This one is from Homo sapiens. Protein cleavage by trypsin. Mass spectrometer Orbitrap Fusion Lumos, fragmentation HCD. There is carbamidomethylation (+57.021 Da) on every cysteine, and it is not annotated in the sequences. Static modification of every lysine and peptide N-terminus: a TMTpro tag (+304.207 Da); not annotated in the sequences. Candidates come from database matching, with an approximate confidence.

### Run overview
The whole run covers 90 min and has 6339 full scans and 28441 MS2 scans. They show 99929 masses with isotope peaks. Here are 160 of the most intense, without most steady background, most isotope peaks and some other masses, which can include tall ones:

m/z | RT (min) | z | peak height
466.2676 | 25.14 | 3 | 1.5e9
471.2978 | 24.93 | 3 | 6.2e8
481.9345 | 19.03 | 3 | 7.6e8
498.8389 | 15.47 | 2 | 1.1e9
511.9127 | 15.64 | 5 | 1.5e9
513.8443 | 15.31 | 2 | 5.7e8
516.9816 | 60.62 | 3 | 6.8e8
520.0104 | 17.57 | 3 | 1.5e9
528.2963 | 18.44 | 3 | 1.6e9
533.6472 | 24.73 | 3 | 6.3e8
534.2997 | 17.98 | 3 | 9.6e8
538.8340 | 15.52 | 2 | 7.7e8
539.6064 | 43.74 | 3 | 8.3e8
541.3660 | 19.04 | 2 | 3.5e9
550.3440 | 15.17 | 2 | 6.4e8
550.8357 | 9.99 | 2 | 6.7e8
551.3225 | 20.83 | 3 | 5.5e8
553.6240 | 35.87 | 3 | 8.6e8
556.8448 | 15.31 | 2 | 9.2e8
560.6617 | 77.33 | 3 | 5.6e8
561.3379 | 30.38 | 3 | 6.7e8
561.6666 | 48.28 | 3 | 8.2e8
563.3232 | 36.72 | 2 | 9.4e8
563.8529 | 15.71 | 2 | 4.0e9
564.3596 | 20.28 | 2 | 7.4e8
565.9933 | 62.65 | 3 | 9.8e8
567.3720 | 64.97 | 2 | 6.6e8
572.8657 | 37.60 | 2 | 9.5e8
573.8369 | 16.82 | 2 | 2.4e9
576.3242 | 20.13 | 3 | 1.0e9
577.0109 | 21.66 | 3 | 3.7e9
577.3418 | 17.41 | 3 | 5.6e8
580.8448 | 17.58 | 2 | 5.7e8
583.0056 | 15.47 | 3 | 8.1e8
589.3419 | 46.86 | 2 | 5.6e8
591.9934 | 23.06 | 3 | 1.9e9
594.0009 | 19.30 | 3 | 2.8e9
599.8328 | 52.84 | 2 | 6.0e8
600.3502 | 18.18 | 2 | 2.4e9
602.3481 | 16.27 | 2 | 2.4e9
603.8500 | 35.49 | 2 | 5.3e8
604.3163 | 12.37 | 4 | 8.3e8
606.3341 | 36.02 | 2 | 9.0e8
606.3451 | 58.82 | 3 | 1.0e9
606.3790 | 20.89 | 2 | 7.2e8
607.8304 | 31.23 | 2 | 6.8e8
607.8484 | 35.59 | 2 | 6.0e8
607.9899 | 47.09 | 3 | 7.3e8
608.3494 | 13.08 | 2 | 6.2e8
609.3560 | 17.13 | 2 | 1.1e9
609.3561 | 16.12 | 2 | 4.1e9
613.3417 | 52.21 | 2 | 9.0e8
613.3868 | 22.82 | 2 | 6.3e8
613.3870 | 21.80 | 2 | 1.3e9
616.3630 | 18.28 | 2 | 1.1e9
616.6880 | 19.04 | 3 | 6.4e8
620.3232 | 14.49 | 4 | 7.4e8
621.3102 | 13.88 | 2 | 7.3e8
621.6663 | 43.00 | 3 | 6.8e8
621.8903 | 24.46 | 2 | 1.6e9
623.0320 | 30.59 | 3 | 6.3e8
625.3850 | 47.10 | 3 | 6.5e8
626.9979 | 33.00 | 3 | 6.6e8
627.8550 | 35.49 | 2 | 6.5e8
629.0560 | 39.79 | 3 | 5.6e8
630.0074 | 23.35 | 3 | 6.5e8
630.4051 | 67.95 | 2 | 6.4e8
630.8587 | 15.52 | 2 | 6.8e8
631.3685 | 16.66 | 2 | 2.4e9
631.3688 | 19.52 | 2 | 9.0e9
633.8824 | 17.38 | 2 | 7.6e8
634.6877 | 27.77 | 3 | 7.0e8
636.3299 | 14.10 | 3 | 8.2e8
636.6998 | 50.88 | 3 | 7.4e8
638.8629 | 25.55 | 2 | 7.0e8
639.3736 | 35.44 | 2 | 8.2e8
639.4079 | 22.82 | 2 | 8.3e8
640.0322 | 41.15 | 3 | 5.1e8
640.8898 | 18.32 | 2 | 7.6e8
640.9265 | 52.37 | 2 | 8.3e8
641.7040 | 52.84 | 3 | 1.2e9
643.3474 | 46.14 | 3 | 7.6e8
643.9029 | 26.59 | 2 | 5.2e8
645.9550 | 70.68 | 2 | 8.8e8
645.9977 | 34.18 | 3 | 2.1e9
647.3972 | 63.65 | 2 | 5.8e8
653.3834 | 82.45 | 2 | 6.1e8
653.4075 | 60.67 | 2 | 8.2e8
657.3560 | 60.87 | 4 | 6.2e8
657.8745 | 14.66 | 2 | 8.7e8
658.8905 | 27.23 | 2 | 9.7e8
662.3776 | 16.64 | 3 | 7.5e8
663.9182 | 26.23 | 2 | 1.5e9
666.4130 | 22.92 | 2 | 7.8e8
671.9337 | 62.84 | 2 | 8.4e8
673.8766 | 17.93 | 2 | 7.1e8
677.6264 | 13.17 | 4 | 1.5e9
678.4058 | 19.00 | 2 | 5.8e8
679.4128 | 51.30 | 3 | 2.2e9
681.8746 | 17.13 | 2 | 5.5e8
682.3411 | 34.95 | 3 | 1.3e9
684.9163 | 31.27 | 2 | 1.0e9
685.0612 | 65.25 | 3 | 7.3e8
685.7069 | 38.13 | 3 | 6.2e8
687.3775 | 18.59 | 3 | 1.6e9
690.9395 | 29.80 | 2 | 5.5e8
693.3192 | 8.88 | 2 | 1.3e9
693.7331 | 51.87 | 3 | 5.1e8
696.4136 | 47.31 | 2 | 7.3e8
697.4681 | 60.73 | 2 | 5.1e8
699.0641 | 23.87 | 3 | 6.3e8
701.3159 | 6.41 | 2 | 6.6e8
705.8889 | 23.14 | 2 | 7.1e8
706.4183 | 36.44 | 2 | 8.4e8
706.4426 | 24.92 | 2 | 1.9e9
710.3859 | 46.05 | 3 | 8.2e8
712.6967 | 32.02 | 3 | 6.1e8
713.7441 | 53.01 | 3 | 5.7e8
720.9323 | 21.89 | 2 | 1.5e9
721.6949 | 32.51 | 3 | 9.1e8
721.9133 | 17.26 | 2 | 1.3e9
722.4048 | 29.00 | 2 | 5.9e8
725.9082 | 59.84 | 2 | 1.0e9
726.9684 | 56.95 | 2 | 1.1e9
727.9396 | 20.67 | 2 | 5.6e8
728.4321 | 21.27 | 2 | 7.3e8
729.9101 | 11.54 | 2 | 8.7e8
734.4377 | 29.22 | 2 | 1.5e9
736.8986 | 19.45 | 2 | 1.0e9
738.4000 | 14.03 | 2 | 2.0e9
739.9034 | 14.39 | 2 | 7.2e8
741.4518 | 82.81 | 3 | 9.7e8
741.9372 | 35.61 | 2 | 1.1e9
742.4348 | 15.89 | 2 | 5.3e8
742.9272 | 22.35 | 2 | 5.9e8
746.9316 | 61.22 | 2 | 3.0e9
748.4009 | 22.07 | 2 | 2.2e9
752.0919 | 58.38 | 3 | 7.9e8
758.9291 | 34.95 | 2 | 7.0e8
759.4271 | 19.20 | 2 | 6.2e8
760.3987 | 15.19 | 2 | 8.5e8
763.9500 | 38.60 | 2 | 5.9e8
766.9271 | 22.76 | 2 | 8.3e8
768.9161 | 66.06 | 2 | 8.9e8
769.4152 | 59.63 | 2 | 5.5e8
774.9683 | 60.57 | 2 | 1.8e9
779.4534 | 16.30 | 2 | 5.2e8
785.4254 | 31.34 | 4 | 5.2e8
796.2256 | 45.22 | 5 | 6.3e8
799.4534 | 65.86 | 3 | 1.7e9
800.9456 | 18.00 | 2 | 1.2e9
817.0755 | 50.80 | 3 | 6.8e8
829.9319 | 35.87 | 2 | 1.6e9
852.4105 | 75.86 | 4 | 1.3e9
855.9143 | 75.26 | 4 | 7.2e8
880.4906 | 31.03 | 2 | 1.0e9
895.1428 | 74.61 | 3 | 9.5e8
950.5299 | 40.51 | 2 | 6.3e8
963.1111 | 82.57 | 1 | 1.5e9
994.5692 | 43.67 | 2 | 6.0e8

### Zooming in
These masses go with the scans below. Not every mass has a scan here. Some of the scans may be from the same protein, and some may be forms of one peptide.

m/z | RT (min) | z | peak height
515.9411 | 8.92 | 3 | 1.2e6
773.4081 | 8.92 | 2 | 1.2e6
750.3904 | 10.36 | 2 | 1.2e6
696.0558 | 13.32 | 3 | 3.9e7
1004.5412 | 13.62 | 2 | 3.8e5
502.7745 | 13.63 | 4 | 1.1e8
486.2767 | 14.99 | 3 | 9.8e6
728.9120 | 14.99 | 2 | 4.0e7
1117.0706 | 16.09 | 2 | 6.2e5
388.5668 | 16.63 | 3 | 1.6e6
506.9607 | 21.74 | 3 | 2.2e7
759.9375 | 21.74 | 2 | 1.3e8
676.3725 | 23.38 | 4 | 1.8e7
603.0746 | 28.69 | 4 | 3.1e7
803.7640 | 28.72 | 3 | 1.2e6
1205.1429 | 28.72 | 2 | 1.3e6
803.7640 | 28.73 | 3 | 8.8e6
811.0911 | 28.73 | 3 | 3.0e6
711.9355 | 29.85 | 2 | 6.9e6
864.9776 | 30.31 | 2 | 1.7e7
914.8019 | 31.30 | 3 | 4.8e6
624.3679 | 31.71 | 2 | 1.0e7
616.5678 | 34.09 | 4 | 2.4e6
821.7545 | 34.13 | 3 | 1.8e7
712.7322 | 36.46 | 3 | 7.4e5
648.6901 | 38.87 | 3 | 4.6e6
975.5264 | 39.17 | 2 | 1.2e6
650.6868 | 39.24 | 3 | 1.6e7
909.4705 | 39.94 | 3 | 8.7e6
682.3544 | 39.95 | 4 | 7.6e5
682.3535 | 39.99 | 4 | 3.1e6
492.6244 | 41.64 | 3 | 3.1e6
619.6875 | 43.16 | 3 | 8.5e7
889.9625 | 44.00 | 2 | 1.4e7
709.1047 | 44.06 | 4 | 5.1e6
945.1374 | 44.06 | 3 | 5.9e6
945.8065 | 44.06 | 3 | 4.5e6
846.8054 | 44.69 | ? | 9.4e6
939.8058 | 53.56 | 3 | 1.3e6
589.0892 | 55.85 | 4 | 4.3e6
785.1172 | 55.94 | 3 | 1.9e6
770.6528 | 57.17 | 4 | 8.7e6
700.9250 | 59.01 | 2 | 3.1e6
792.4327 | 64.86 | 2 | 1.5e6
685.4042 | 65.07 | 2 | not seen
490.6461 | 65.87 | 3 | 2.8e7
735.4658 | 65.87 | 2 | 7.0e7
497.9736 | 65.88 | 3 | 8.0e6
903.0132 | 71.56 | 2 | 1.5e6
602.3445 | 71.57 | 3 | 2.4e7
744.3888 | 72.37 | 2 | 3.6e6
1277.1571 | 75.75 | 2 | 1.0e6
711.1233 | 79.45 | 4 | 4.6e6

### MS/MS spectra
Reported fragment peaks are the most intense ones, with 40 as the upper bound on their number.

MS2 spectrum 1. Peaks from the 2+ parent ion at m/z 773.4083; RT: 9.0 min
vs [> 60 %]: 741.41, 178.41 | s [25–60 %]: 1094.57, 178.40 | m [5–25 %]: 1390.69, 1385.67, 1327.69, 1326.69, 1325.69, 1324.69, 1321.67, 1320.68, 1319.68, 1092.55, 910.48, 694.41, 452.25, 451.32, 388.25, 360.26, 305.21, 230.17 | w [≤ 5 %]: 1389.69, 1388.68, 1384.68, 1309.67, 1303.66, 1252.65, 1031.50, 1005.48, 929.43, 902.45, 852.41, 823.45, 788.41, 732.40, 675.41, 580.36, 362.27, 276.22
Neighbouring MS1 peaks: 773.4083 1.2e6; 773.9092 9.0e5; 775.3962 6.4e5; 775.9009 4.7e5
ID: M(ox)PSSENEK - secure
Source protein: Intersectin-2 (ITSN2, Q9NZM3)
Ion assignments: 451.32 is y1, 580.36 is y2, 694.41 is y3, 823.45 is y4, 910.48 is y5, 1094.57 is y7, 452.25 is b1, 852.41 is b5, 788.41 is b5-CH4SO, 902.45 is b6-CH4SO, 1031.50 is b7-CH4SO, 741.41 is parent-CH4SO++, 305.21 is intact tag

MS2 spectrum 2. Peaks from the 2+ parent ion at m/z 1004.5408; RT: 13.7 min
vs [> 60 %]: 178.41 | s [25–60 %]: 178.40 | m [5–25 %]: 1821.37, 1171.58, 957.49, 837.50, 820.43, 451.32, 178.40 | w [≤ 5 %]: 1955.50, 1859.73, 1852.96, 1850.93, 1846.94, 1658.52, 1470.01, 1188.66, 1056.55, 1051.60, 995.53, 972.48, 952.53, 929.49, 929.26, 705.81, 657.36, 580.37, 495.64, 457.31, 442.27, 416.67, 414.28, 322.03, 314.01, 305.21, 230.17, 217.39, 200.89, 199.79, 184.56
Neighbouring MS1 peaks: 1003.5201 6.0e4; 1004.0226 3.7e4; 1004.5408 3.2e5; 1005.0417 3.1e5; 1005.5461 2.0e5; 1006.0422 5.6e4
ID: HSQYHVDGSLEK - secure
Source protein: Serine/threonine-protein phosphatase PGAM5, mitochondrial (PGAM5, Q96HS1)
Ion assignments: 451.32 is y1, 580.37 is y2, 837.50 is y5, 952.53 is y6, 1051.60 is y7, 1188.66 is y8, 442.27 is b1, 657.36 is b3, 820.43 is b4, 957.49 is b5, 1056.55 is b6, 1171.58 is b7, 414.28 is a1, 929.49 is a5, 995.53 is parent-H2O++, 305.21 is intact tag

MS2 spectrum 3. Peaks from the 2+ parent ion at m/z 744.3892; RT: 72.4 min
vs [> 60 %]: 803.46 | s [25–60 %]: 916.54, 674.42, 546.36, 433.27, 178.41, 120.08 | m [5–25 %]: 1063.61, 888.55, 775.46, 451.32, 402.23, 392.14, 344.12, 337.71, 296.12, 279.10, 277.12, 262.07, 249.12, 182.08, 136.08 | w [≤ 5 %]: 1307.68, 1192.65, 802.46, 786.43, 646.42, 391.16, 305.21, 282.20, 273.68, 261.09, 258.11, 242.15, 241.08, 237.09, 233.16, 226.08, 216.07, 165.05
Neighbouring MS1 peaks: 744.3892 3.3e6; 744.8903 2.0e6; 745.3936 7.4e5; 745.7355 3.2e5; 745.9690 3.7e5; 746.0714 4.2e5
ID: QLQEIFENY - secure
Source protein: Nucleoprotein TPR (TPR, P12270)
Ion assignments: 182.08 is y1, 296.12 is y2, 433.27 is b1, 546.36 is b2, 674.42 is b3, 803.46 is b4, 916.54 is b5, 1063.61 is b6, 1192.65 is b7, 279.10 is y2-NH3, 786.43 is b4-NH3, 646.42 is a3, 775.46 is a4, 888.55 is a5, 242.15 is LQ internal, 249.12 is FE-CO internal, 258.11 is QE internal, 277.12 is FE internal, 391.16 is FEN internal, 120.08 is Imm-F, 136.08 is Imm-Y, 305.21 is intact tag

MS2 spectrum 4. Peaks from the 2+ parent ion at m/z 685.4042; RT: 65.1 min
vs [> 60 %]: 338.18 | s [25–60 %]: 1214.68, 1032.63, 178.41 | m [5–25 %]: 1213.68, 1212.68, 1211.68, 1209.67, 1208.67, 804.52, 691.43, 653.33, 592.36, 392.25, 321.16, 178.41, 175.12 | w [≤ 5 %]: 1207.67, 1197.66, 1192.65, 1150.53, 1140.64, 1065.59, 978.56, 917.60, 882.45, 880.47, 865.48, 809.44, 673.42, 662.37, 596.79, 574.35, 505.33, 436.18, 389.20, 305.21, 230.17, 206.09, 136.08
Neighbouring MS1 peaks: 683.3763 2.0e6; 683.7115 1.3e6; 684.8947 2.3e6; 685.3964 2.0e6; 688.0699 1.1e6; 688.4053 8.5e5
ID: SLSVLLDYR - secure
Source protein: Cell division cycle and apoptosis regulator protein 1 (CCAR1, Q8IX12)
Ion assignments: 175.12 is y1, 338.18 is y2, 865.48 is y7, 978.56 is y8, 392.25 is b1, 505.33 is b2, 592.36 is b3, 691.43 is b4, 804.52 is b5, 917.60 is b6, 1032.63 is b7, 321.16 is y2-NH3, 436.18 is y3-NH3, 574.35 is b3-H2O, 673.42 is b4-H2O, 136.08 is Imm-Y, 305.21 is intact tag

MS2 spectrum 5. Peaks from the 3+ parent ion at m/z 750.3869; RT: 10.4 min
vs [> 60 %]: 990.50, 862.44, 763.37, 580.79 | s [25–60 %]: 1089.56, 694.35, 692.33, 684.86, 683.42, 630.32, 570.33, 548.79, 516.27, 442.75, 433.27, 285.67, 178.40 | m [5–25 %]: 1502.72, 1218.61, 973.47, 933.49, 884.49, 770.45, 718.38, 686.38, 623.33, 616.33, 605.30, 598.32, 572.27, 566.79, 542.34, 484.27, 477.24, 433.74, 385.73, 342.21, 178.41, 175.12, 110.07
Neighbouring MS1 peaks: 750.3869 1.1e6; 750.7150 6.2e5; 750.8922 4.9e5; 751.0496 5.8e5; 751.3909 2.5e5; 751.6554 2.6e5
ID: QHLSNM(ox)EVQVASQSSQR - probable
Source protein: Nucleoprotein TPR (TPR, P12270)
Ion assignments: 175.12 is y1, 477.24 is y4, 605.30 is y5, 692.33 is y6, 763.37 is y7, 862.44 is y8, 990.50 is y9, 1089.56 is y10, 1218.61 is y11, 433.27 is b1, 570.33 is b2, 285.67 is b2++, 683.42 is b3, 342.21 is b3++, 770.45 is b4, 385.73 is b4++, 884.49 is b5, 442.75 is b5++, 516.27 is b6++, 580.79 is b7++, 630.32 is b8++, 694.35 is b9++, 973.47 is y9-NH3, 1502.72 is y14-CH4SO, 433.74 is b5-H2O++, 572.27 is b7-NH3++, 542.34 is a2, 110.07 is Imm-H

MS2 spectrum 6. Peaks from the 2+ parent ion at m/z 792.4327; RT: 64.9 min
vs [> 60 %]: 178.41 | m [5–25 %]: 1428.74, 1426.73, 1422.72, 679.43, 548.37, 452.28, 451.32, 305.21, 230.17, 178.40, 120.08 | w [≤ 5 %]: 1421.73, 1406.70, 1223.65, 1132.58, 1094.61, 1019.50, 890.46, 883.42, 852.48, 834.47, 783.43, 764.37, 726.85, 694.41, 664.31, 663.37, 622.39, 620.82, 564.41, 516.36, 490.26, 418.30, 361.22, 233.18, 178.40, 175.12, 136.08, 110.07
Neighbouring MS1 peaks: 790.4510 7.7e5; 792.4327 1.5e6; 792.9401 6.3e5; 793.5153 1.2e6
ID: FLEASLEEVSR - secure
Source protein: Helicase SRCAP (SRCAP, Q6ZRS2)
Ion assignments: 175.12 is y1, 361.22 is y3, 490.26 is y4, 890.46 is y8, 1019.50 is y9, 1132.58 is y10, 452.28 is b1, 694.41 is b3, 852.48 is b5, 1094.61 is b7, 1223.65 is b8, 834.47 is b5-H2O, 783.43 is parent-H2O++, 120.08 is Imm-F, 305.21 is intact tag

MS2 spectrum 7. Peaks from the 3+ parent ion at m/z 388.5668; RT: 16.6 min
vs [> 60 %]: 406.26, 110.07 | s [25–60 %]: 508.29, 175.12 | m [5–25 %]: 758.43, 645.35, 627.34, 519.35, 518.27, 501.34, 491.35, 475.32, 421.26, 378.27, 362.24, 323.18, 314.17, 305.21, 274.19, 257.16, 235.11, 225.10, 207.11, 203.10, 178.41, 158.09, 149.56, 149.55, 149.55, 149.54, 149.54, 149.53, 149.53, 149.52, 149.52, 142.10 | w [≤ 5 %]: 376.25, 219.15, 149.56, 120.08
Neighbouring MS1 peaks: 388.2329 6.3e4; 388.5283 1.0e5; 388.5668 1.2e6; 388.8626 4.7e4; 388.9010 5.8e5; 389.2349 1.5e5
ID: TLHSFVR - secure
Source protein: Kinase suppressor of Ras 1 (KSR1, Q8IVT5)
Ion assignments: 175.12 is y1, 274.19 is y2, 421.26 is y3, 508.29 is y4, 645.35 is y5, 323.18 is y5++, 758.43 is y6, 406.26 is b1, 519.35 is b2, 158.09 is y1-NH3, 257.16 is y2-NH3, 627.34 is y5-H2O, 314.17 is y5-H2O++, 501.34 is b2-H2O, 378.27 is a1, 491.35 is a2, 207.11 is SF-CO internal, 225.10 is HS internal, 235.11 is SF internal, 110.07 is Imm-H, 120.08 is Imm-F, 305.21 is intact tag

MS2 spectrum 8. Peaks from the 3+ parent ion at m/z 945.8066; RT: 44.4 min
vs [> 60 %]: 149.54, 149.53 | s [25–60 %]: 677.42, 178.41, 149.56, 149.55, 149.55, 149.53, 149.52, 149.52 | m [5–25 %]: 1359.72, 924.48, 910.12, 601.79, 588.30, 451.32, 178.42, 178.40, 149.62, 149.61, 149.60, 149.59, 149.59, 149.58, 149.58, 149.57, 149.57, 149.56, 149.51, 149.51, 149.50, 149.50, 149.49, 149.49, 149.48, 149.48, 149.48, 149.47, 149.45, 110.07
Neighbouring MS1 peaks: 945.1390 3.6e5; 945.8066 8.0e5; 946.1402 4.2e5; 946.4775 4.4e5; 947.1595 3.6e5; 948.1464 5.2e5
ID: DEAM(ox)AIGGHWSPSLDGPDPEK selected as M+2 - outside chance
Source protein: Cell division cycle and apoptosis regulator protein 1 (CCAR1, Q8IX12), if the peptide is right
Ion assignments: 451.32 is y1, 677.42 is y3, 601.79 is b9++, 110.07 is Imm-H

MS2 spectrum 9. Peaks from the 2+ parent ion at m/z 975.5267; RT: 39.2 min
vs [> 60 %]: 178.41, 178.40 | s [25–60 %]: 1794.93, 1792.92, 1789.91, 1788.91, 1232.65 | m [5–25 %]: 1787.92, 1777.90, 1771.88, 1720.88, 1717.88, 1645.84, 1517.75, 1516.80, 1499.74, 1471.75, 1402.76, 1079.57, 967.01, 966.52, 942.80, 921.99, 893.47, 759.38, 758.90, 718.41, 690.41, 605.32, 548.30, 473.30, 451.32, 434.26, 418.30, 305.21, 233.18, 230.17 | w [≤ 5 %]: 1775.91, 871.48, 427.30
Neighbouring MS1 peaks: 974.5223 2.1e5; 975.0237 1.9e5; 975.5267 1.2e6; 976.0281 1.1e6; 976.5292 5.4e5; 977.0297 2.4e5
ID: ENGLPLEYQEK, carrying a sodium ion in place of a proton (+21.982 Da) at an undetermined site - probable
Source protein: Gamma-glutamylcyclotransferase (GGCT, O75223)
Ion assignments: 451.32 is y1, 871.48 is y4, 1232.65 is y7, 1402.76 is y9, 1516.80 is y10, 758.90 is y10++, 434.26 is b1, 548.30 is b2, 605.32 is b3, 718.41 is b4, 1079.57 is b7, 1499.74 is b10, 690.41 is y3-H2O, 1471.75 is a10, 966.52 is parent-H2O++, 967.01 is parent-NH3++, 305.21 is intact tag

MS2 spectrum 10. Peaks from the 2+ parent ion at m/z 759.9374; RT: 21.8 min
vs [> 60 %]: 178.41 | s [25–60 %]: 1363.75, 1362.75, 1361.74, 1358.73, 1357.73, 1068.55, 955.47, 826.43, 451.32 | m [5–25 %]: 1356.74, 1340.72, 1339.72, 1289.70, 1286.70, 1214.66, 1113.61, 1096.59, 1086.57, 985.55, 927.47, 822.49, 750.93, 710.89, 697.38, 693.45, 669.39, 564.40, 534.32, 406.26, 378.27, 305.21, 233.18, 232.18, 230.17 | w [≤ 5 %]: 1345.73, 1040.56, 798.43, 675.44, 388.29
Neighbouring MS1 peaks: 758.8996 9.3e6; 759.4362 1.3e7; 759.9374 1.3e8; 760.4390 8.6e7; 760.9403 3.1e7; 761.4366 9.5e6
ID: TQYEELK - secure
Source protein: Nucleoprotein TPR (TPR, P12270)
Ion assignments: 451.32 is y1, 564.40 is y2, 693.45 is y3, 822.49 is y4, 985.55 is y5, 1113.61 is y6, 406.26 is b1, 534.32 is b2, 697.38 is b3, 826.43 is b4, 955.47 is b5, 1068.55 is b6, 675.44 is y3-H2O, 1096.59 is y6-NH3, 378.27 is a1, 669.39 is a3, 798.43 is a4, 927.47 is a5, 1040.56 is a6, 750.93 is parent-H2O++, 305.21 is intact tag

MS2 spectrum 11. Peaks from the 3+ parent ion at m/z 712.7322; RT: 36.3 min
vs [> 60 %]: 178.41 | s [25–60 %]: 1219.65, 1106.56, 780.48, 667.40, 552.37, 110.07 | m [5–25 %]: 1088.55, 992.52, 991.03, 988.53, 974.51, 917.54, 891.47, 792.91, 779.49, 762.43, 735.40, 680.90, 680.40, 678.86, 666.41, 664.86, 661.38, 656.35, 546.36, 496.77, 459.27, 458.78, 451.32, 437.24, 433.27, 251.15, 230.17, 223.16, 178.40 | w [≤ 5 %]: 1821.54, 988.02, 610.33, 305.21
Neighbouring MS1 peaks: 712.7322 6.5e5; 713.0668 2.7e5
ID: QLDTETNLHLN(deam)TK - secure
Source protein: Nucleoprotein TPR (TPR, P12270)
Ion assignments: 451.32 is y1, 552.37 is y2, 667.40 is y3, 780.48 is y4, 917.54 is y5, 459.27 is y5++, 433.27 is b1, 546.36 is b2, 661.38 is b3, 762.43 is b4, 891.47 is b5, 992.52 is b6, 1106.56 is b7, 1219.65 is b8, 678.86 is b9++, 735.40 is b10++, 792.91 is b11++, 974.51 is b6-H2O, 1088.55 is b7-H2O, 223.16 is LH-CO internal, 251.15 is LH internal, 110.07 is Imm-H, 305.21 is intact tag

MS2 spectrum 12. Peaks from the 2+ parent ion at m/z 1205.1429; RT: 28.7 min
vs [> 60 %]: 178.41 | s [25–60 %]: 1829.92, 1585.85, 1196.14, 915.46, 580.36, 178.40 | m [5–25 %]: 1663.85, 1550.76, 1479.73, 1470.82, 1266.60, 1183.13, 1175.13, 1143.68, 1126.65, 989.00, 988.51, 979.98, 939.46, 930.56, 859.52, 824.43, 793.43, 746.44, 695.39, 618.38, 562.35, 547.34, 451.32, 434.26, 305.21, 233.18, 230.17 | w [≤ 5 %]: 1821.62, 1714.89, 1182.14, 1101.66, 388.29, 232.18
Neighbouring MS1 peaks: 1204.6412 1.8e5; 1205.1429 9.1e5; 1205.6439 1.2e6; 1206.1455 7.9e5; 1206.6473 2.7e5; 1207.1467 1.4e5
ID: ELAQIAGRPTEDEDEK - secure
Source protein: Protein phosphatase 1G (PPM1G, O15355)
Ion assignments: 451.32 is y1, 580.36 is y2, 695.39 is y3, 824.43 is y4, 939.46 is y5, 1266.60 is y8, 1479.73 is y10, 1550.76 is y11, 1663.85 is y12, 988.51 is y15++, 434.26 is b1, 547.34 is b2, 618.38 is b3, 746.44 is b4, 859.52 is b5, 930.56 is b6, 1143.68 is b8, 1470.82 is b11, 1585.85 is b12, 793.43 is b12++, 1714.89 is b13, 1829.92 is b14, 915.46 is b14++, 979.98 is b15++, 562.35 is y2-H2O, 1126.65 is b8-NH3, 1196.14 is parent-H2O++, 305.21 is intact tag

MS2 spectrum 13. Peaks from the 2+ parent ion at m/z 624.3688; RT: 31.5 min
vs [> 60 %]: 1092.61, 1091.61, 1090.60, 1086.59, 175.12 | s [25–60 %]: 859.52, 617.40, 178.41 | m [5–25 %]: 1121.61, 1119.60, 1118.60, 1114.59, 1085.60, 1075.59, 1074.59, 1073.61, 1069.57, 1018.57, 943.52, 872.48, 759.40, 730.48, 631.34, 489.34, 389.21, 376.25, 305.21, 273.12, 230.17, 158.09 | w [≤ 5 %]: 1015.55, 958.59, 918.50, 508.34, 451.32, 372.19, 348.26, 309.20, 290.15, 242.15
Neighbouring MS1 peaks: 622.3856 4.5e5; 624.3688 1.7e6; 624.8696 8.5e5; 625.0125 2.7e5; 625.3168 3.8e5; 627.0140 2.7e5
ID: ALQLEVDR - secure
Source protein: Protein regulator of cytokinesis 1 (PRC1, O43663)
Ion assignments: 175.12 is y1, 290.15 is y2, 389.21 is y3, 631.34 is y5, 759.40 is y6, 872.48 is y7, 376.25 is b1, 489.34 is b2, 617.40 is b3, 730.48 is b4, 859.52 is b5, 958.59 is b6, 1073.61 is b7, 158.09 is y1-NH3, 273.12 is y2-NH3, 372.19 is y3-NH3, 348.26 is a1, 305.21 is intact tag

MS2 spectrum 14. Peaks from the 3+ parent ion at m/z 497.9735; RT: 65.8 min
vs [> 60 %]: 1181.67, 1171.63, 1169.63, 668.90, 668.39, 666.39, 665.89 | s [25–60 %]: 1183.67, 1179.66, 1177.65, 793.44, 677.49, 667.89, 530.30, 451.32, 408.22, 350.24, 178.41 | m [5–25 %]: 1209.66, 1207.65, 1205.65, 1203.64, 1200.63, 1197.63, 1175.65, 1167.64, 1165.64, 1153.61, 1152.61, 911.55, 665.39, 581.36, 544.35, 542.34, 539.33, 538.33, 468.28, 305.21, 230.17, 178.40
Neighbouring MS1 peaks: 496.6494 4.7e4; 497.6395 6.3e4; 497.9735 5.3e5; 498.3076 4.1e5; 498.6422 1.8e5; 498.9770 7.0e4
ID: YLPDIIK, carrying a sodium ion in place of a proton (+21.982 Da) at an undetermined site - uncertain
Source protein: Protein phosphatase 1G (PPM1G, O15355), if the peptide is right
Ion assignments: 451.32 is y1, 677.49 is y3, 911.55 is y5, 468.28 is b1, 581.36 is b2, 305.21 is intact tag

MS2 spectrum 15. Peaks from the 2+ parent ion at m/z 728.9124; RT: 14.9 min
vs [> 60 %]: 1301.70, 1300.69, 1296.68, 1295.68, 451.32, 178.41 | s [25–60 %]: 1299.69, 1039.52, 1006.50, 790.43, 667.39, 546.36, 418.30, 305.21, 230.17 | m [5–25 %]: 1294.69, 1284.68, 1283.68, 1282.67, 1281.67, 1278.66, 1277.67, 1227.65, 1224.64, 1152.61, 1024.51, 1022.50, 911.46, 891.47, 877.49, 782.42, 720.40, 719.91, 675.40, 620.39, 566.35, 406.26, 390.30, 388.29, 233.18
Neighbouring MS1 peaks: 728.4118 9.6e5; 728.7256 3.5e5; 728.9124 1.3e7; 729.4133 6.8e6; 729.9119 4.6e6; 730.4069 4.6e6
ID: LQEDTDK - secure
Source protein: Nucleoprotein TPR (TPR, P12270)
Ion assignments: 451.32 is y1, 566.35 is y2, 667.39 is y3, 782.42 is y4, 911.46 is y5, 1039.52 is y6, 418.30 is b1, 546.36 is b2, 675.40 is b3, 790.43 is b4, 891.47 is b5, 1006.50 is b6, 1022.50 is y6-NH3, 390.30 is a1, 719.91 is parent-H2O++, 720.40 is parent-NH3++, 305.21 is intact tag

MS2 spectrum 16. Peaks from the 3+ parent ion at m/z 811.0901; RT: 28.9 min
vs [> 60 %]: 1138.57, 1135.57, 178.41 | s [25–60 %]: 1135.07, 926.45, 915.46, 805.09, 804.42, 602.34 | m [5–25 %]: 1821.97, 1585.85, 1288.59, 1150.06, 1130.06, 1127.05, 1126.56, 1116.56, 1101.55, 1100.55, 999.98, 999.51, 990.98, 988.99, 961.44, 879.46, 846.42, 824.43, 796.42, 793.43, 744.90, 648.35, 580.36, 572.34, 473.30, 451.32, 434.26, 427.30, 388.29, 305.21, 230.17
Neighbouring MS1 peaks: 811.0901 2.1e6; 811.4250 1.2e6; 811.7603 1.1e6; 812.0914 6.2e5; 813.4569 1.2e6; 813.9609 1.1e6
ID: ELAQIAGRPTEDEDEK and a sodium ion in place of a proton (+21.982 Da), position not fixed by the fragments - uncertain
Source protein: Protein phosphatase 1G (PPM1G, O15355), if the peptide is right
Ion assignments: 451.32 is y1, 602.34 is y2, 846.42 is y4, 961.44 is y5, 1288.59 is y8, 999.51 is y15++, 434.26 is b1, 572.34 is b8++, 1585.85 is b12, 793.43 is b12++, 915.46 is b14++, 990.98 is b15++, 805.09 is parent-H2O+++, 305.21 is intact tag

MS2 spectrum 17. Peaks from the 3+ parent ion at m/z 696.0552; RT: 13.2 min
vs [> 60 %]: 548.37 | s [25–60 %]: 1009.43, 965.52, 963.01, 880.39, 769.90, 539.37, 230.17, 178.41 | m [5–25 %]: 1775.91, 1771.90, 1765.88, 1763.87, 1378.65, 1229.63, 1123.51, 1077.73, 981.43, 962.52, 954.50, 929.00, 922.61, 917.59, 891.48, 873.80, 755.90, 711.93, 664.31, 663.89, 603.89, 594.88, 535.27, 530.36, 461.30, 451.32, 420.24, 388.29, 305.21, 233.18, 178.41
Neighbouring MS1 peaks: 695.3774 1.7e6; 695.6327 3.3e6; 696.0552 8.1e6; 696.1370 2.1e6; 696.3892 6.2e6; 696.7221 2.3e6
ID: DDETDEPKPK - secure
Source protein: Cell division cycle and apoptosis regulator protein 1 (CCAR1, Q8IX12)
Ion assignments: 451.32 is y1, 548.37 is y2, 1077.73 is y4, 539.37 is y4++, 603.89 is y5++, 711.93 is y7++, 420.24 is b1, 535.27 is b2, 664.31 is b3, 880.39 is b5, 1009.43 is b6, 769.90 is b8++, 530.36 is y2-H2O, 594.88 is y5-H2O++, 981.43 is a6, 305.21 is intact tag

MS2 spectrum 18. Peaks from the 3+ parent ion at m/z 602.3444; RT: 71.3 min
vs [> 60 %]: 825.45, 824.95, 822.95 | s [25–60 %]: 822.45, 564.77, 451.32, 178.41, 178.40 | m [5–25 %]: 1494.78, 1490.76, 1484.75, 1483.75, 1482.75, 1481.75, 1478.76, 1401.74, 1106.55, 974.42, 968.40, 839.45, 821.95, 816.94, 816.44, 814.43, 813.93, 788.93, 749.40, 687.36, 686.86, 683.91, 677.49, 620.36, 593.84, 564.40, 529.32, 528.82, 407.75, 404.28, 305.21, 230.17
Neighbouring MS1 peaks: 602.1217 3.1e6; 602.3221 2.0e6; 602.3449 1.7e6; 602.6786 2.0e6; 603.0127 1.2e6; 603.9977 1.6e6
ID: VSEEIEDIIK with a sodium ion in place of a proton (+21.982 Da); the site is not settled - probable
Source protein: Gamma-glutamylcyclotransferase (GGCT, O75223)
Ion assignments: 451.32 is y1, 564.40 is y2, 677.49 is y3, 407.75 is y4++, 528.82 is y6++, 1401.74 is y9, 404.28 is b1, 620.36 is b3, 749.40 is b4, 305.21 is intact tag, 529.32 is y6++ isotope

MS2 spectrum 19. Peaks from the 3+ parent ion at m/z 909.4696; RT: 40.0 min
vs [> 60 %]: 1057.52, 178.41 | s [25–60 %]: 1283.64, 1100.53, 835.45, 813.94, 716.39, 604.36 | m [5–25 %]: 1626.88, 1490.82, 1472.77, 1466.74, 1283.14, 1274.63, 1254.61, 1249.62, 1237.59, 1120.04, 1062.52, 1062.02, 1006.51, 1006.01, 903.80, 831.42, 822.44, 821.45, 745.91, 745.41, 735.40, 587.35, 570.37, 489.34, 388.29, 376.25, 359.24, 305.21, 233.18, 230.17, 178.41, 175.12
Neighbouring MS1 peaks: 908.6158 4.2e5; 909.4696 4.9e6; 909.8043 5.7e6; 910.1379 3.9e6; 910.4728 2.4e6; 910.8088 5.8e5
ID: ALDMSYDHKPEDEVELAR - secure
Source protein: Protein phosphatase 1G (PPM1G, O15355)
Ion assignments: 175.12 is y1, 359.24 is y3, 587.35 is y5, 716.39 is y6, 831.42 is y7, 1057.52 is y9, 745.41 is y10++, 1626.88 is y11, 813.94 is y11++, 1062.02 is y15++, 376.25 is b1, 489.34 is b2, 604.36 is b3, 735.40 is b4, 822.44 is b5, 1100.53 is b7, 1237.59 is b8, 835.45 is b9++, 1006.01 is b12++, 903.80 is parent-NH3+++, 570.37 is HK internal, 305.21 is intact tag, 745.91 is y10++ isotope, 1006.51 is b12++ isotope, 1062.52 is y15++ isotope

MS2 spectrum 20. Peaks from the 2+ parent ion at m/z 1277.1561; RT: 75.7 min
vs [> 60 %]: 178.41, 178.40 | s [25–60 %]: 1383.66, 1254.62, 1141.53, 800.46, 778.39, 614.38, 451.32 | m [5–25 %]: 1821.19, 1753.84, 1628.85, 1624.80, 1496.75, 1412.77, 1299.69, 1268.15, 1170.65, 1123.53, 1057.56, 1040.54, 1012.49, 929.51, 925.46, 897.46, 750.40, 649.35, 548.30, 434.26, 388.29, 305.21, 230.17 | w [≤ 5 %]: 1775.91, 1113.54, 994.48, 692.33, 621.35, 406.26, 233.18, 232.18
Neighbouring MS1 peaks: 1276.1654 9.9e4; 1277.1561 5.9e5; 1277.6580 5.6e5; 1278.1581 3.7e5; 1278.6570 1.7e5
ID: ENTEFSELELQEWYK - secure
Source protein: Neuron-specific calcium-binding protein hippocalcin (HPCA, P84074)
Ion assignments: 451.32 is y1, 614.38 is y2, 800.46 is y3, 929.51 is y4, 1057.56 is y5, 1170.65 is y6, 1299.69 is y7, 1412.77 is y8, 1628.85 is y10, 1775.91 is y11, 434.26 is b1, 548.30 is b2, 649.35 is b3, 778.39 is b4, 925.46 is b5, 1012.49 is b6, 1141.53 is b7, 1254.62 is b8, 1383.66 is b9, 1496.75 is b10, 1624.80 is b11, 1753.84 is b12, 1040.54 is y5-NH3, 994.48 is b6-H2O, 1123.53 is b7-H2O, 406.26 is a1, 621.35 is a3, 750.40 is a4, 897.46 is a5, 1113.54 is a7, 1268.15 is parent-H2O++, 305.21 is intact tag

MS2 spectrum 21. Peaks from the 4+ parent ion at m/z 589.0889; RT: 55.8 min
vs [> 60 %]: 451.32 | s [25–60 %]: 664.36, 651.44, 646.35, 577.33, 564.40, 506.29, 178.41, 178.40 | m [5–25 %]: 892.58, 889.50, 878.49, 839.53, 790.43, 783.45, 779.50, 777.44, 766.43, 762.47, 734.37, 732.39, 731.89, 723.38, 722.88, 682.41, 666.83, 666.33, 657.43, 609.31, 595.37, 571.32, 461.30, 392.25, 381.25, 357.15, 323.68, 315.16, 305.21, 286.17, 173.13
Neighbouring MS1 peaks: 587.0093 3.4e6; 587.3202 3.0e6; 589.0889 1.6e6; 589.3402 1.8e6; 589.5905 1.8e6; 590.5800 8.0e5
ID: SNASLTNNQNLIQSLK - secure
Source protein: Nucleoprotein TPR (TPR, P12270)
Ion assignments: 451.32 is y1, 564.40 is y2, 651.44 is y3, 779.50 is y4, 892.58 is y5, 392.25 is b1, 506.29 is b2, 577.33 is b3, 664.36 is b4, 777.44 is b5, 878.49 is b6, 762.47 is y4-NH3, 381.25 is y4-H2O++, 646.35 is b4-H2O, 357.15 is NNQ internal, 305.21 is intact tag

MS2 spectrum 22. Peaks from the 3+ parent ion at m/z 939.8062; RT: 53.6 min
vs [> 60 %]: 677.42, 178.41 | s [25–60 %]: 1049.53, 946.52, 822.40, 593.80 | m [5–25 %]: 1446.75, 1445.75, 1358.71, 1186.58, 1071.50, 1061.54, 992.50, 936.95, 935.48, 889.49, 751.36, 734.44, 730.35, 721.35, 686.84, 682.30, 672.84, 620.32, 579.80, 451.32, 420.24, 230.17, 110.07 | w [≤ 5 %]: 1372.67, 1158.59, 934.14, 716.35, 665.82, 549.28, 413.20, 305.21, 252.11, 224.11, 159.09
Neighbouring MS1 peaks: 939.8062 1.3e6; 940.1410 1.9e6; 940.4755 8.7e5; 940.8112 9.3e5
ID: DEAMAIGGHWSPSLDGPDPEK - secure
Source protein: Cell division cycle and apoptosis regulator protein 1 (CCAR1, Q8IX12)
Ion assignments: 451.32 is y1, 677.42 is y3, 889.49 is y5, 946.52 is y6, 1061.54 is y7, 1358.71 is y10, 1445.75 is y11, 420.24 is b1, 549.28 is b2, 620.32 is b3, 751.36 is b4, 822.40 is b5, 935.48 is b6, 992.50 is b7, 1049.53 is b8, 1186.58 is b9, 593.80 is b9++, 1372.67 is b10, 686.84 is b10++, 730.35 is b11++, 721.35 is b11-H2O++, 1158.59 is a9, 934.14 is parent-NH3+++, 252.11 is GGH internal, 413.20 is PSLD internal, 110.07 is Imm-H, 159.09 is Imm-W, 305.21 is intact tag, 1446.75 is y11 isotope

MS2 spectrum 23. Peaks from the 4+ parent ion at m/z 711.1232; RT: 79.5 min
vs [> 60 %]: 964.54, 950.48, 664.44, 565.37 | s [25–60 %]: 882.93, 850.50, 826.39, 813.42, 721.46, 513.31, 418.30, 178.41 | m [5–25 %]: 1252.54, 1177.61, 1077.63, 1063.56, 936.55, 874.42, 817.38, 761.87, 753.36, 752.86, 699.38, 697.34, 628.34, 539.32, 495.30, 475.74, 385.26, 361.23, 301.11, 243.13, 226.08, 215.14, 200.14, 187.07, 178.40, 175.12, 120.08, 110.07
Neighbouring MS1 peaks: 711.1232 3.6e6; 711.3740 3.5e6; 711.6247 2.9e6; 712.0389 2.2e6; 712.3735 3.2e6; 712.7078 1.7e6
ID: not identified

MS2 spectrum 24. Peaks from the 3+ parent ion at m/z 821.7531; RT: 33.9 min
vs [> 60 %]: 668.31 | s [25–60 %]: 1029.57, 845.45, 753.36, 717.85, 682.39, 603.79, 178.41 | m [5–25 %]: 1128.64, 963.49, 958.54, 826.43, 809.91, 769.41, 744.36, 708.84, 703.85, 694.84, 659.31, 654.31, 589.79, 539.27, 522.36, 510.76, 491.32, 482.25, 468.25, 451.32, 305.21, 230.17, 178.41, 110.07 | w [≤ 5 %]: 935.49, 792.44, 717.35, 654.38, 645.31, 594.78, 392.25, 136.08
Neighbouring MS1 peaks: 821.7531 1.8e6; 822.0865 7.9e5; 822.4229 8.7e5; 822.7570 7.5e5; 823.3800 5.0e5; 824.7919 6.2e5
ID: SVYDGHGGEEVALYCAK - secure
Source protein: Protein phosphatase 1G (PPM1G, O15355)
Ion assignments: 451.32 is y1, 522.36 is y2, 682.39 is y3, 845.45 is y4, 958.54 is y5, 1029.57 is y6, 1128.64 is y7, 392.25 is b1, 491.32 is b2, 654.38 is b3, 769.41 is b4, 826.43 is b5, 963.49 is b6, 482.25 is b6++, 510.76 is b7++, 539.27 is b8++, 603.79 is b9++, 668.31 is b10++, 717.85 is b11++, 753.36 is b12++, 809.91 is b13++, 594.78 is b9-H2O++, 659.31 is b10-H2O++, 708.84 is b11-H2O++, 744.36 is b12-H2O++, 935.49 is a6, 110.07 is Imm-H, 136.08 is Imm-Y, 305.21 is intact tag

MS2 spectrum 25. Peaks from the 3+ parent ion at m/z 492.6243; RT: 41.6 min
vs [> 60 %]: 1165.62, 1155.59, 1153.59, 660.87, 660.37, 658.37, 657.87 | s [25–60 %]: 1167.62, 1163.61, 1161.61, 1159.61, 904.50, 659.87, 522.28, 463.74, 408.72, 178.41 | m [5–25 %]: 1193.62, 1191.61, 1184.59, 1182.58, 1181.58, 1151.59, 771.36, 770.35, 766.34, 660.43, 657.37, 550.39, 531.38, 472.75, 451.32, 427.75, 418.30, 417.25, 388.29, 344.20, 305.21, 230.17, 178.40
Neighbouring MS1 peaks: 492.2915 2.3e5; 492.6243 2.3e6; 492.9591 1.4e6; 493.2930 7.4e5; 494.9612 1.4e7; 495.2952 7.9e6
ID: LLEEDVK with a sodium ion in place of a proton (+21.982 Da); the site is not settled - uncertain
Source protein: Nucleoprotein TPR (TPR, P12270) (or a close relative), if the peptide is right
Ion assignments: 451.32 is y1, 550.39 is y2, 344.20 is y3++, 408.72 is y4++, 418.30 is b1, 531.38 is b2, 660.43 is b3, 305.21 is intact tag

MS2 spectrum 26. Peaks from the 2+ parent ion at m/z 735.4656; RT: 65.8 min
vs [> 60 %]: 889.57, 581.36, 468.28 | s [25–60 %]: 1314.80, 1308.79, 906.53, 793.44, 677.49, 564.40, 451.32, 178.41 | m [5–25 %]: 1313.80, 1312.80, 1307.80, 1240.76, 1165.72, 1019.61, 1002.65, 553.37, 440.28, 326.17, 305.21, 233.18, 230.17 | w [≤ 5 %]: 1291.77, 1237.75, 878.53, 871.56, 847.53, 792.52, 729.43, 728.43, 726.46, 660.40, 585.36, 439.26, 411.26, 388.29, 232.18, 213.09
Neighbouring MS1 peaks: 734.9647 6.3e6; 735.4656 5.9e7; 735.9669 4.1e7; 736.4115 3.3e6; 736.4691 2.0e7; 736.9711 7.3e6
ID: YLPDIIK - secure
Source protein: Protein phosphatase 1G (PPM1G, O15355)
Ion assignments: 451.32 is y1, 564.40 is y2, 677.49 is y3, 792.52 is y4, 889.57 is y5, 1002.65 is y6, 468.28 is b1, 581.36 is b2, 793.44 is b4, 906.53 is b5, 1019.61 is b6, 871.56 is y5-H2O, 660.40 is b3-H2O, 440.28 is a1, 553.37 is a2, 878.53 is a5, 726.46 is parent-H2O++, 213.09 is PD internal, 326.17 is LPD internal, 439.26 is LPDI internal, 305.21 is intact tag

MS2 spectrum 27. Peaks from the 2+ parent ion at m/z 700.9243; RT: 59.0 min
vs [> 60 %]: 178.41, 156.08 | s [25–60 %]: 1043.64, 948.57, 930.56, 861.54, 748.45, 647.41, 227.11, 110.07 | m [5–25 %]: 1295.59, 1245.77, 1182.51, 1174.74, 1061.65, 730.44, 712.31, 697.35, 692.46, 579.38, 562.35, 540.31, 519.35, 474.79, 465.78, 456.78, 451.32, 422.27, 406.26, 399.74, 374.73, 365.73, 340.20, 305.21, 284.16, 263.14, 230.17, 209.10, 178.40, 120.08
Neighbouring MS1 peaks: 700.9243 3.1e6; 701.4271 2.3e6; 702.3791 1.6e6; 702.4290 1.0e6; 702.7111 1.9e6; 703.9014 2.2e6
ID: TIQTISLLAH - secure
Source protein: Helicase SRCAP (SRCAP, Q6ZRS2)
Ion assignments: 156.08 is y1, 227.11 is y2, 340.20 is y3, 540.31 is y5, 406.26 is b1, 519.35 is b2, 647.41 is b3, 748.45 is b4, 861.54 is b5, 948.57 is b6, 1061.65 is b7, 1174.74 is b8, 1245.77 is b9, 209.10 is y2-H2O, 730.44 is b4-H2O, 930.56 is b6-H2O, 1043.64 is b7-H2O, 110.07 is Imm-H, 305.21 is intact tag

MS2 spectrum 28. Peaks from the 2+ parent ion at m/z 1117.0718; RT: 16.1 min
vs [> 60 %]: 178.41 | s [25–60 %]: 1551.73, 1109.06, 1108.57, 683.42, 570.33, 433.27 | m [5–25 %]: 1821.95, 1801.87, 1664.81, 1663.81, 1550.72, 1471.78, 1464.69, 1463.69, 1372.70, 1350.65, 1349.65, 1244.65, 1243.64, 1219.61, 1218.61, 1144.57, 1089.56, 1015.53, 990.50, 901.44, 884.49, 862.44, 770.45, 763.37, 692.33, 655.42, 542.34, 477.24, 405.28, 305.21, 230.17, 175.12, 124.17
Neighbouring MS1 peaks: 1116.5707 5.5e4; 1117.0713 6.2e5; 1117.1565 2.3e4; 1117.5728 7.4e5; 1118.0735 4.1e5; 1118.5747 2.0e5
Compared with scan 5, this peptide measures about 16.01 Da lighter. The peaks in common include scan 5's y1, y4, y6, y7, y8, y9, y10 and y11.
ID: QHLSNMEVQVASQSSQR - secure
Source protein: Nucleoprotein TPR (TPR, P12270)
Ion assignments: 175.12 is y1, 477.24 is y4, 692.33 is y6, 763.37 is y7, 862.44 is y8, 990.50 is y9, 1089.56 is y10, 1218.61 is y11, 1349.65 is y12, 1463.69 is y13, 1550.72 is y14, 1663.81 is y15, 433.27 is b1, 570.33 is b2, 683.42 is b3, 770.45 is b4, 884.49 is b5, 1015.53 is b6, 1144.57 is b7, 1243.64 is b8, 405.28 is a1, 542.34 is a2, 655.42 is a3, 1108.57 is parent-NH3++, 305.21 is intact tag, 1109.06 is parent-NH3++ isotope, 1219.61 is y11 isotope

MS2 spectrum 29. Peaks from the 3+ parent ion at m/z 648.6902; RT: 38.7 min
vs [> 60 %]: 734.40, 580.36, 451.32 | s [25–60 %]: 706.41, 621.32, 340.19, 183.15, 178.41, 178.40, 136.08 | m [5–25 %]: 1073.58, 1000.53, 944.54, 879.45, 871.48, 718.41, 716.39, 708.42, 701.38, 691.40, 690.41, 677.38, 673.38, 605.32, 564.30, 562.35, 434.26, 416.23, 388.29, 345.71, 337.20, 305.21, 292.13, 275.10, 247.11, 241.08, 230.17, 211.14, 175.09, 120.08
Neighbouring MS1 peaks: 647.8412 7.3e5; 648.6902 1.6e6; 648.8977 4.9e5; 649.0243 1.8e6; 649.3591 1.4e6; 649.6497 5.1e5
ID: no peptide assigned

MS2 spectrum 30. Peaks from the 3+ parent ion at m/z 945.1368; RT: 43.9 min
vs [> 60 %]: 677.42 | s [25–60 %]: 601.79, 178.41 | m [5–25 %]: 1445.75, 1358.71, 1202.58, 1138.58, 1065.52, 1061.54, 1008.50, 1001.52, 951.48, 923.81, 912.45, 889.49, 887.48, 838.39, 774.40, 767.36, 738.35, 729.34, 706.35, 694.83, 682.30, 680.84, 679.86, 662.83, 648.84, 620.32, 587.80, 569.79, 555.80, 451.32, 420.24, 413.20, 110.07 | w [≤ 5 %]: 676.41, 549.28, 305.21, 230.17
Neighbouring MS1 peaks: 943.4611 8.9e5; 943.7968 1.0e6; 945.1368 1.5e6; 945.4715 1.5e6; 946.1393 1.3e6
Compared with scan 22, this peptide measures about 15.99 Da heavier. Recurring here: that scan's b2, b3, y1, y3, y5, y7, y10 and y11. Moved by the same mass: scan 22's b4 to 767.36, b5 to 838.39, b6 to 951.48, b7 to 1008.50, b8 to 1065.52.
ID: DEAM(ox)AIGGHWSPSLDGPDPEK - secure
Source protein: Cell division cycle and apoptosis regulator protein 1 (CCAR1, Q8IX12)
Ion assignments: 451.32 is y1, 677.42 is y3, 889.49 is y5, 1061.54 is y7, 1358.71 is y10, 679.86 is y10++, 1445.75 is y11, 420.24 is b1, 549.28 is b2, 620.32 is b3, 767.36 is b4, 838.39 is b5, 951.48 is b6, 1008.50 is b7, 1065.52 is b8, 1202.58 is b9, 601.79 is b9++, 694.83 is b10++, 738.35 is b11++, 774.40 is b5-CH4SO, 887.48 is b6-CH4SO, 1001.52 is b8-CH4SO, 1138.58 is b9-CH4SO, 729.34 is b11-H2O++, 923.81 is parent-CH4SO+++, 413.20 is PSLD internal, 110.07 is Imm-H, 305.21 is intact tag

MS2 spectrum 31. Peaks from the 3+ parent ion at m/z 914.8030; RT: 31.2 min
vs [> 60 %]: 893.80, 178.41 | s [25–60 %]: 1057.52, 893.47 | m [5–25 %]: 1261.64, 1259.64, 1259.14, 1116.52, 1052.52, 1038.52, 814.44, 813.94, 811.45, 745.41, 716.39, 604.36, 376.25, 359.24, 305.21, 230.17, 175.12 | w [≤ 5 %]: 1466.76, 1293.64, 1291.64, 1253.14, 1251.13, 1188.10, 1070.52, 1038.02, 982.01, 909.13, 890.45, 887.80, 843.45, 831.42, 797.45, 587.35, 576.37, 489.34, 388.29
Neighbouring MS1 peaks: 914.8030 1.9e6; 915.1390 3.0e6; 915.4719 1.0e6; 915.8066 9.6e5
Against scan 19, the neutral mass is about 16.00 Da heavier. Recurring here: that scan's y1, y3, y5, y6, y7, y9, y10++ and y11++. Moved by the same mass, divided by the ion's charge: scan 19's b7 to 1116.52, b9++ to 843.45.
ID: ALDM(ox)SYDHKPEDEVELAR - secure
Source protein: Protein phosphatase 1G (PPM1G, O15355)
Ion assignments: 175.12 is y1, 359.24 is y3, 587.35 is y5, 716.39 is y6, 831.42 is y7, 1057.52 is y9, 745.41 is y10++, 813.94 is y11++, 376.25 is b1, 489.34 is b2, 604.36 is b3, 1116.52 is b7, 843.45 is b9++, 1052.52 is b7-CH4SO, 576.37 is a3, 893.47 is parent-CH4SO+++, 909.13 is parent-NH3+++, 305.21 is intact tag, 814.44 is y11++ isotope

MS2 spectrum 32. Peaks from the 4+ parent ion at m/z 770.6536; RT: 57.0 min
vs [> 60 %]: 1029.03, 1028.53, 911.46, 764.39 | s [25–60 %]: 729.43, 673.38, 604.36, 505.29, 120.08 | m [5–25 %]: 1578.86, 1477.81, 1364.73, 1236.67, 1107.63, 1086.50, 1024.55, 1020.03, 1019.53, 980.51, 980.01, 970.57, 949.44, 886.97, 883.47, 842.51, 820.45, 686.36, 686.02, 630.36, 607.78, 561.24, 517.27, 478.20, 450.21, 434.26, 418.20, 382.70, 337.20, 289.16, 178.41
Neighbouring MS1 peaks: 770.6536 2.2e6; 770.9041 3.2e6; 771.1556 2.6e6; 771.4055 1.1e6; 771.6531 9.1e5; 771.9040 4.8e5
ID: EAVCFIPGEGHTLQEHQIVLVEGGR - secure
Source protein: Small ribosomal subunit protein uS12m (MRPS12, O15235)
Ion assignments: 289.16 is y3, 418.20 is y4, 517.27 is y5, 630.36 is y6, 729.43 is y7, 842.51 is y8, 970.57 is y9, 1107.63 is y10, 1236.67 is y11, 1364.73 is y12, 1477.81 is y13, 1578.86 is y14, 886.97 is y16++, 980.01 is y18++, 1028.53 is y19++, 686.02 is y19+++, 434.26 is b1, 505.29 is b2, 604.36 is b3, 764.39 is b4, 911.46 is b5, 1024.55 is b6, 1019.53 is y19-H2O++, 1020.03 is y19-NH3++, 883.47 is a5, 478.20 is PGEGH internal, 120.08 is Imm-F, 686.36 is y19+++ isotope, 980.51 is y18++ isotope, 1029.03 is y19++ isotope

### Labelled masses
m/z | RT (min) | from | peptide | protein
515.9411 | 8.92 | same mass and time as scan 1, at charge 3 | M(ox)PSSENEK | ITSN2
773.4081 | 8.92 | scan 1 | M(ox)PSSENEK | ITSN2
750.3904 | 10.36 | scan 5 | QHLSNM(ox)EVQVASQSSQR | TPR
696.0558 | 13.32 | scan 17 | DDETDEPKPK | CCAR1
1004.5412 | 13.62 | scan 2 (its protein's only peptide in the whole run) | HSQYHVDGSLEK | PGAM5 (rests on one peptide)
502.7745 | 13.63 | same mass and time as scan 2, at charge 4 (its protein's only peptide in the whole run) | HSQYHVDGSLEK | PGAM5 (rests on one peptide)
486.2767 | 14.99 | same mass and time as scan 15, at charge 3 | LQEDTDK | TPR
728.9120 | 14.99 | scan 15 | LQEDTDK | TPR
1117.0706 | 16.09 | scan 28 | QHLSNMEVQVASQSSQR | TPR
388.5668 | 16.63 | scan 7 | TLHSFVR | KSR1
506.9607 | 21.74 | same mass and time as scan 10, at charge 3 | TQYEELK | TPR
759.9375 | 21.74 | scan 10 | TQYEELK | TPR
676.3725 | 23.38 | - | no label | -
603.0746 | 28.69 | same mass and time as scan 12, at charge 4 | ELAQIAGRPTEDEDEK | PPM1G
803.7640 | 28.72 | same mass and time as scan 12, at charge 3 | ELAQIAGRPTEDEDEK | PPM1G
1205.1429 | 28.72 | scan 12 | ELAQIAGRPTEDEDEK | PPM1G
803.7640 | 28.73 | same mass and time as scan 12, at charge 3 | ELAQIAGRPTEDEDEK | PPM1G
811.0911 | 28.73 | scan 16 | ELAQIAGRPTEDEDEK with a sodium ion in place of a proton (+21.982 Da) (unlocalised) (only a guess) | PPM1G, if the peptide is right
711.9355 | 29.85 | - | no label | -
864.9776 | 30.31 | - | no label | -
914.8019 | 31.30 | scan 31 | ALDM(ox)SYDHKPEDEVELAR | PPM1G
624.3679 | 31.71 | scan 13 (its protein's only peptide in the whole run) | ALQLEVDR | PRC1 (rests on one peptide)
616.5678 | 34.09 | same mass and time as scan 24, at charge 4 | SVYDGHGGEEVALYCAK | PPM1G
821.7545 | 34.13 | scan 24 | SVYDGHGGEEVALYCAK | PPM1G
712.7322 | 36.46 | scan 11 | QLDTETNLHLN(deam)TK | TPR
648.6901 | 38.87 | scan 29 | no label | -
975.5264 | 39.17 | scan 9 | ENGLPLEYQEK plus a sodium ion in place of a proton (+21.982 Da), site not determined | GGCT
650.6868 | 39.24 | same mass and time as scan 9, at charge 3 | ENGLPLEYQEK plus a sodium ion in place of a proton (+21.982 Da), site not determined | GGCT
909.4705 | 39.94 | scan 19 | ALDMSYDHKPEDEVELAR | PPM1G
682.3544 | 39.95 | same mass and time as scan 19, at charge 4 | ALDMSYDHKPEDEVELAR | PPM1G
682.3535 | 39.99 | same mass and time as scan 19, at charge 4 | ALDMSYDHKPEDEVELAR | PPM1G
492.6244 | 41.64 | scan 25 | LLEEDVK + a sodium ion in place of a proton (+21.982 Da) (site open) (only a guess) | TPR (or a close relative), if the peptide is right
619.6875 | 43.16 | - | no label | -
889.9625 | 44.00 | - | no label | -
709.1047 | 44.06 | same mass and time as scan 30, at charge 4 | DEAM(ox)AIGGHWSPSLDGPDPEK | CCAR1
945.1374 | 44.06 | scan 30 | DEAM(ox)AIGGHWSPSLDGPDPEK | CCAR1
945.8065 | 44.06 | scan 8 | DEAM(ox)AIGGHWSPSLDGPDPEK selected as M+2 (only a guess) | CCAR1, if the peptide is right
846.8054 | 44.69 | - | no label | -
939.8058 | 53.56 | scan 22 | DEAMAIGGHWSPSLDGPDPEK | CCAR1
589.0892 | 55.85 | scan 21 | SNASLTNNQNLIQSLK | TPR
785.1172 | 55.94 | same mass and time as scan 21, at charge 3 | SNASLTNNQNLIQSLK | TPR
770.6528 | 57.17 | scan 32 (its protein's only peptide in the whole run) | EAVCFIPGEGHTLQEHQIVLVEGGR | MRPS12 (rests on one peptide)
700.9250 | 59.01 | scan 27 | TIQTISLLAH | SRCAP
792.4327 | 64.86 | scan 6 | FLEASLEEVSR | SRCAP
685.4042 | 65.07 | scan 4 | SLSVLLDYR | CCAR1
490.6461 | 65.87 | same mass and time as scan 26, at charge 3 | YLPDIIK | PPM1G
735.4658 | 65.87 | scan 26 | YLPDIIK | PPM1G
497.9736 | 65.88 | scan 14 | YLPDIIK + a sodium ion in place of a proton (+21.982 Da) (site open) (only a guess) | PPM1G, if the peptide is right
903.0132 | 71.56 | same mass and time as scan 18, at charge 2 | VSEEIEDIIK, carrying a sodium ion in place of a proton (+21.982 Da) at an undetermined site | GGCT
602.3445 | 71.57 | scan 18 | VSEEIEDIIK with a sodium ion in place of a proton (+21.982 Da) (unlocalised) | GGCT
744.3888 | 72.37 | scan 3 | QLQEIFENY | TPR
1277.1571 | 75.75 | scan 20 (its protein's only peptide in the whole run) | ENTEFSELELQEWYK | HPCA (rests on one peptide)
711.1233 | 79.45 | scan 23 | no label | -

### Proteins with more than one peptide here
- Scans 3, 5, 10, 11, 15, 21 and 28: 6 peptides of Nucleoprotein TPR (TPR, P12270). These scans cover residues 468-474, 674-682, 879-891, 906-922, 1385-1400 and 1443-1449 of its 2363 residues. Scan 25 may belong here too.
- Scans 4, 17, 22 and 30: 3 peptides of Cell division cycle and apoptosis regulator protein 1 (CCAR1, Q8IX12). These scans cover residues 495-515, 748-756 and 819-828 of its 1150 residues. Scan 8 may belong here too.
- Scans 6 and 27: 2 peptides of Helicase SRCAP (SRCAP, Q6ZRS2). These scans cover residues 650-659 and 2319-2329 of its 3230 residues.
- Scans 9 and 18: 2 peptides of Gamma-glutamylcyclotransferase (GGCT, O75223). These scans cover residues 149-159 and 172-181 of its 188 residues.
- Scans 12, 19, 24, 26 and 31: 4 peptides of Protein phosphatase 1G (PPM1G, O15355). These scans cover residues 57-80, 113-128 and 359-376 of its 546 residues. Scans 14 and 16 may belong here too.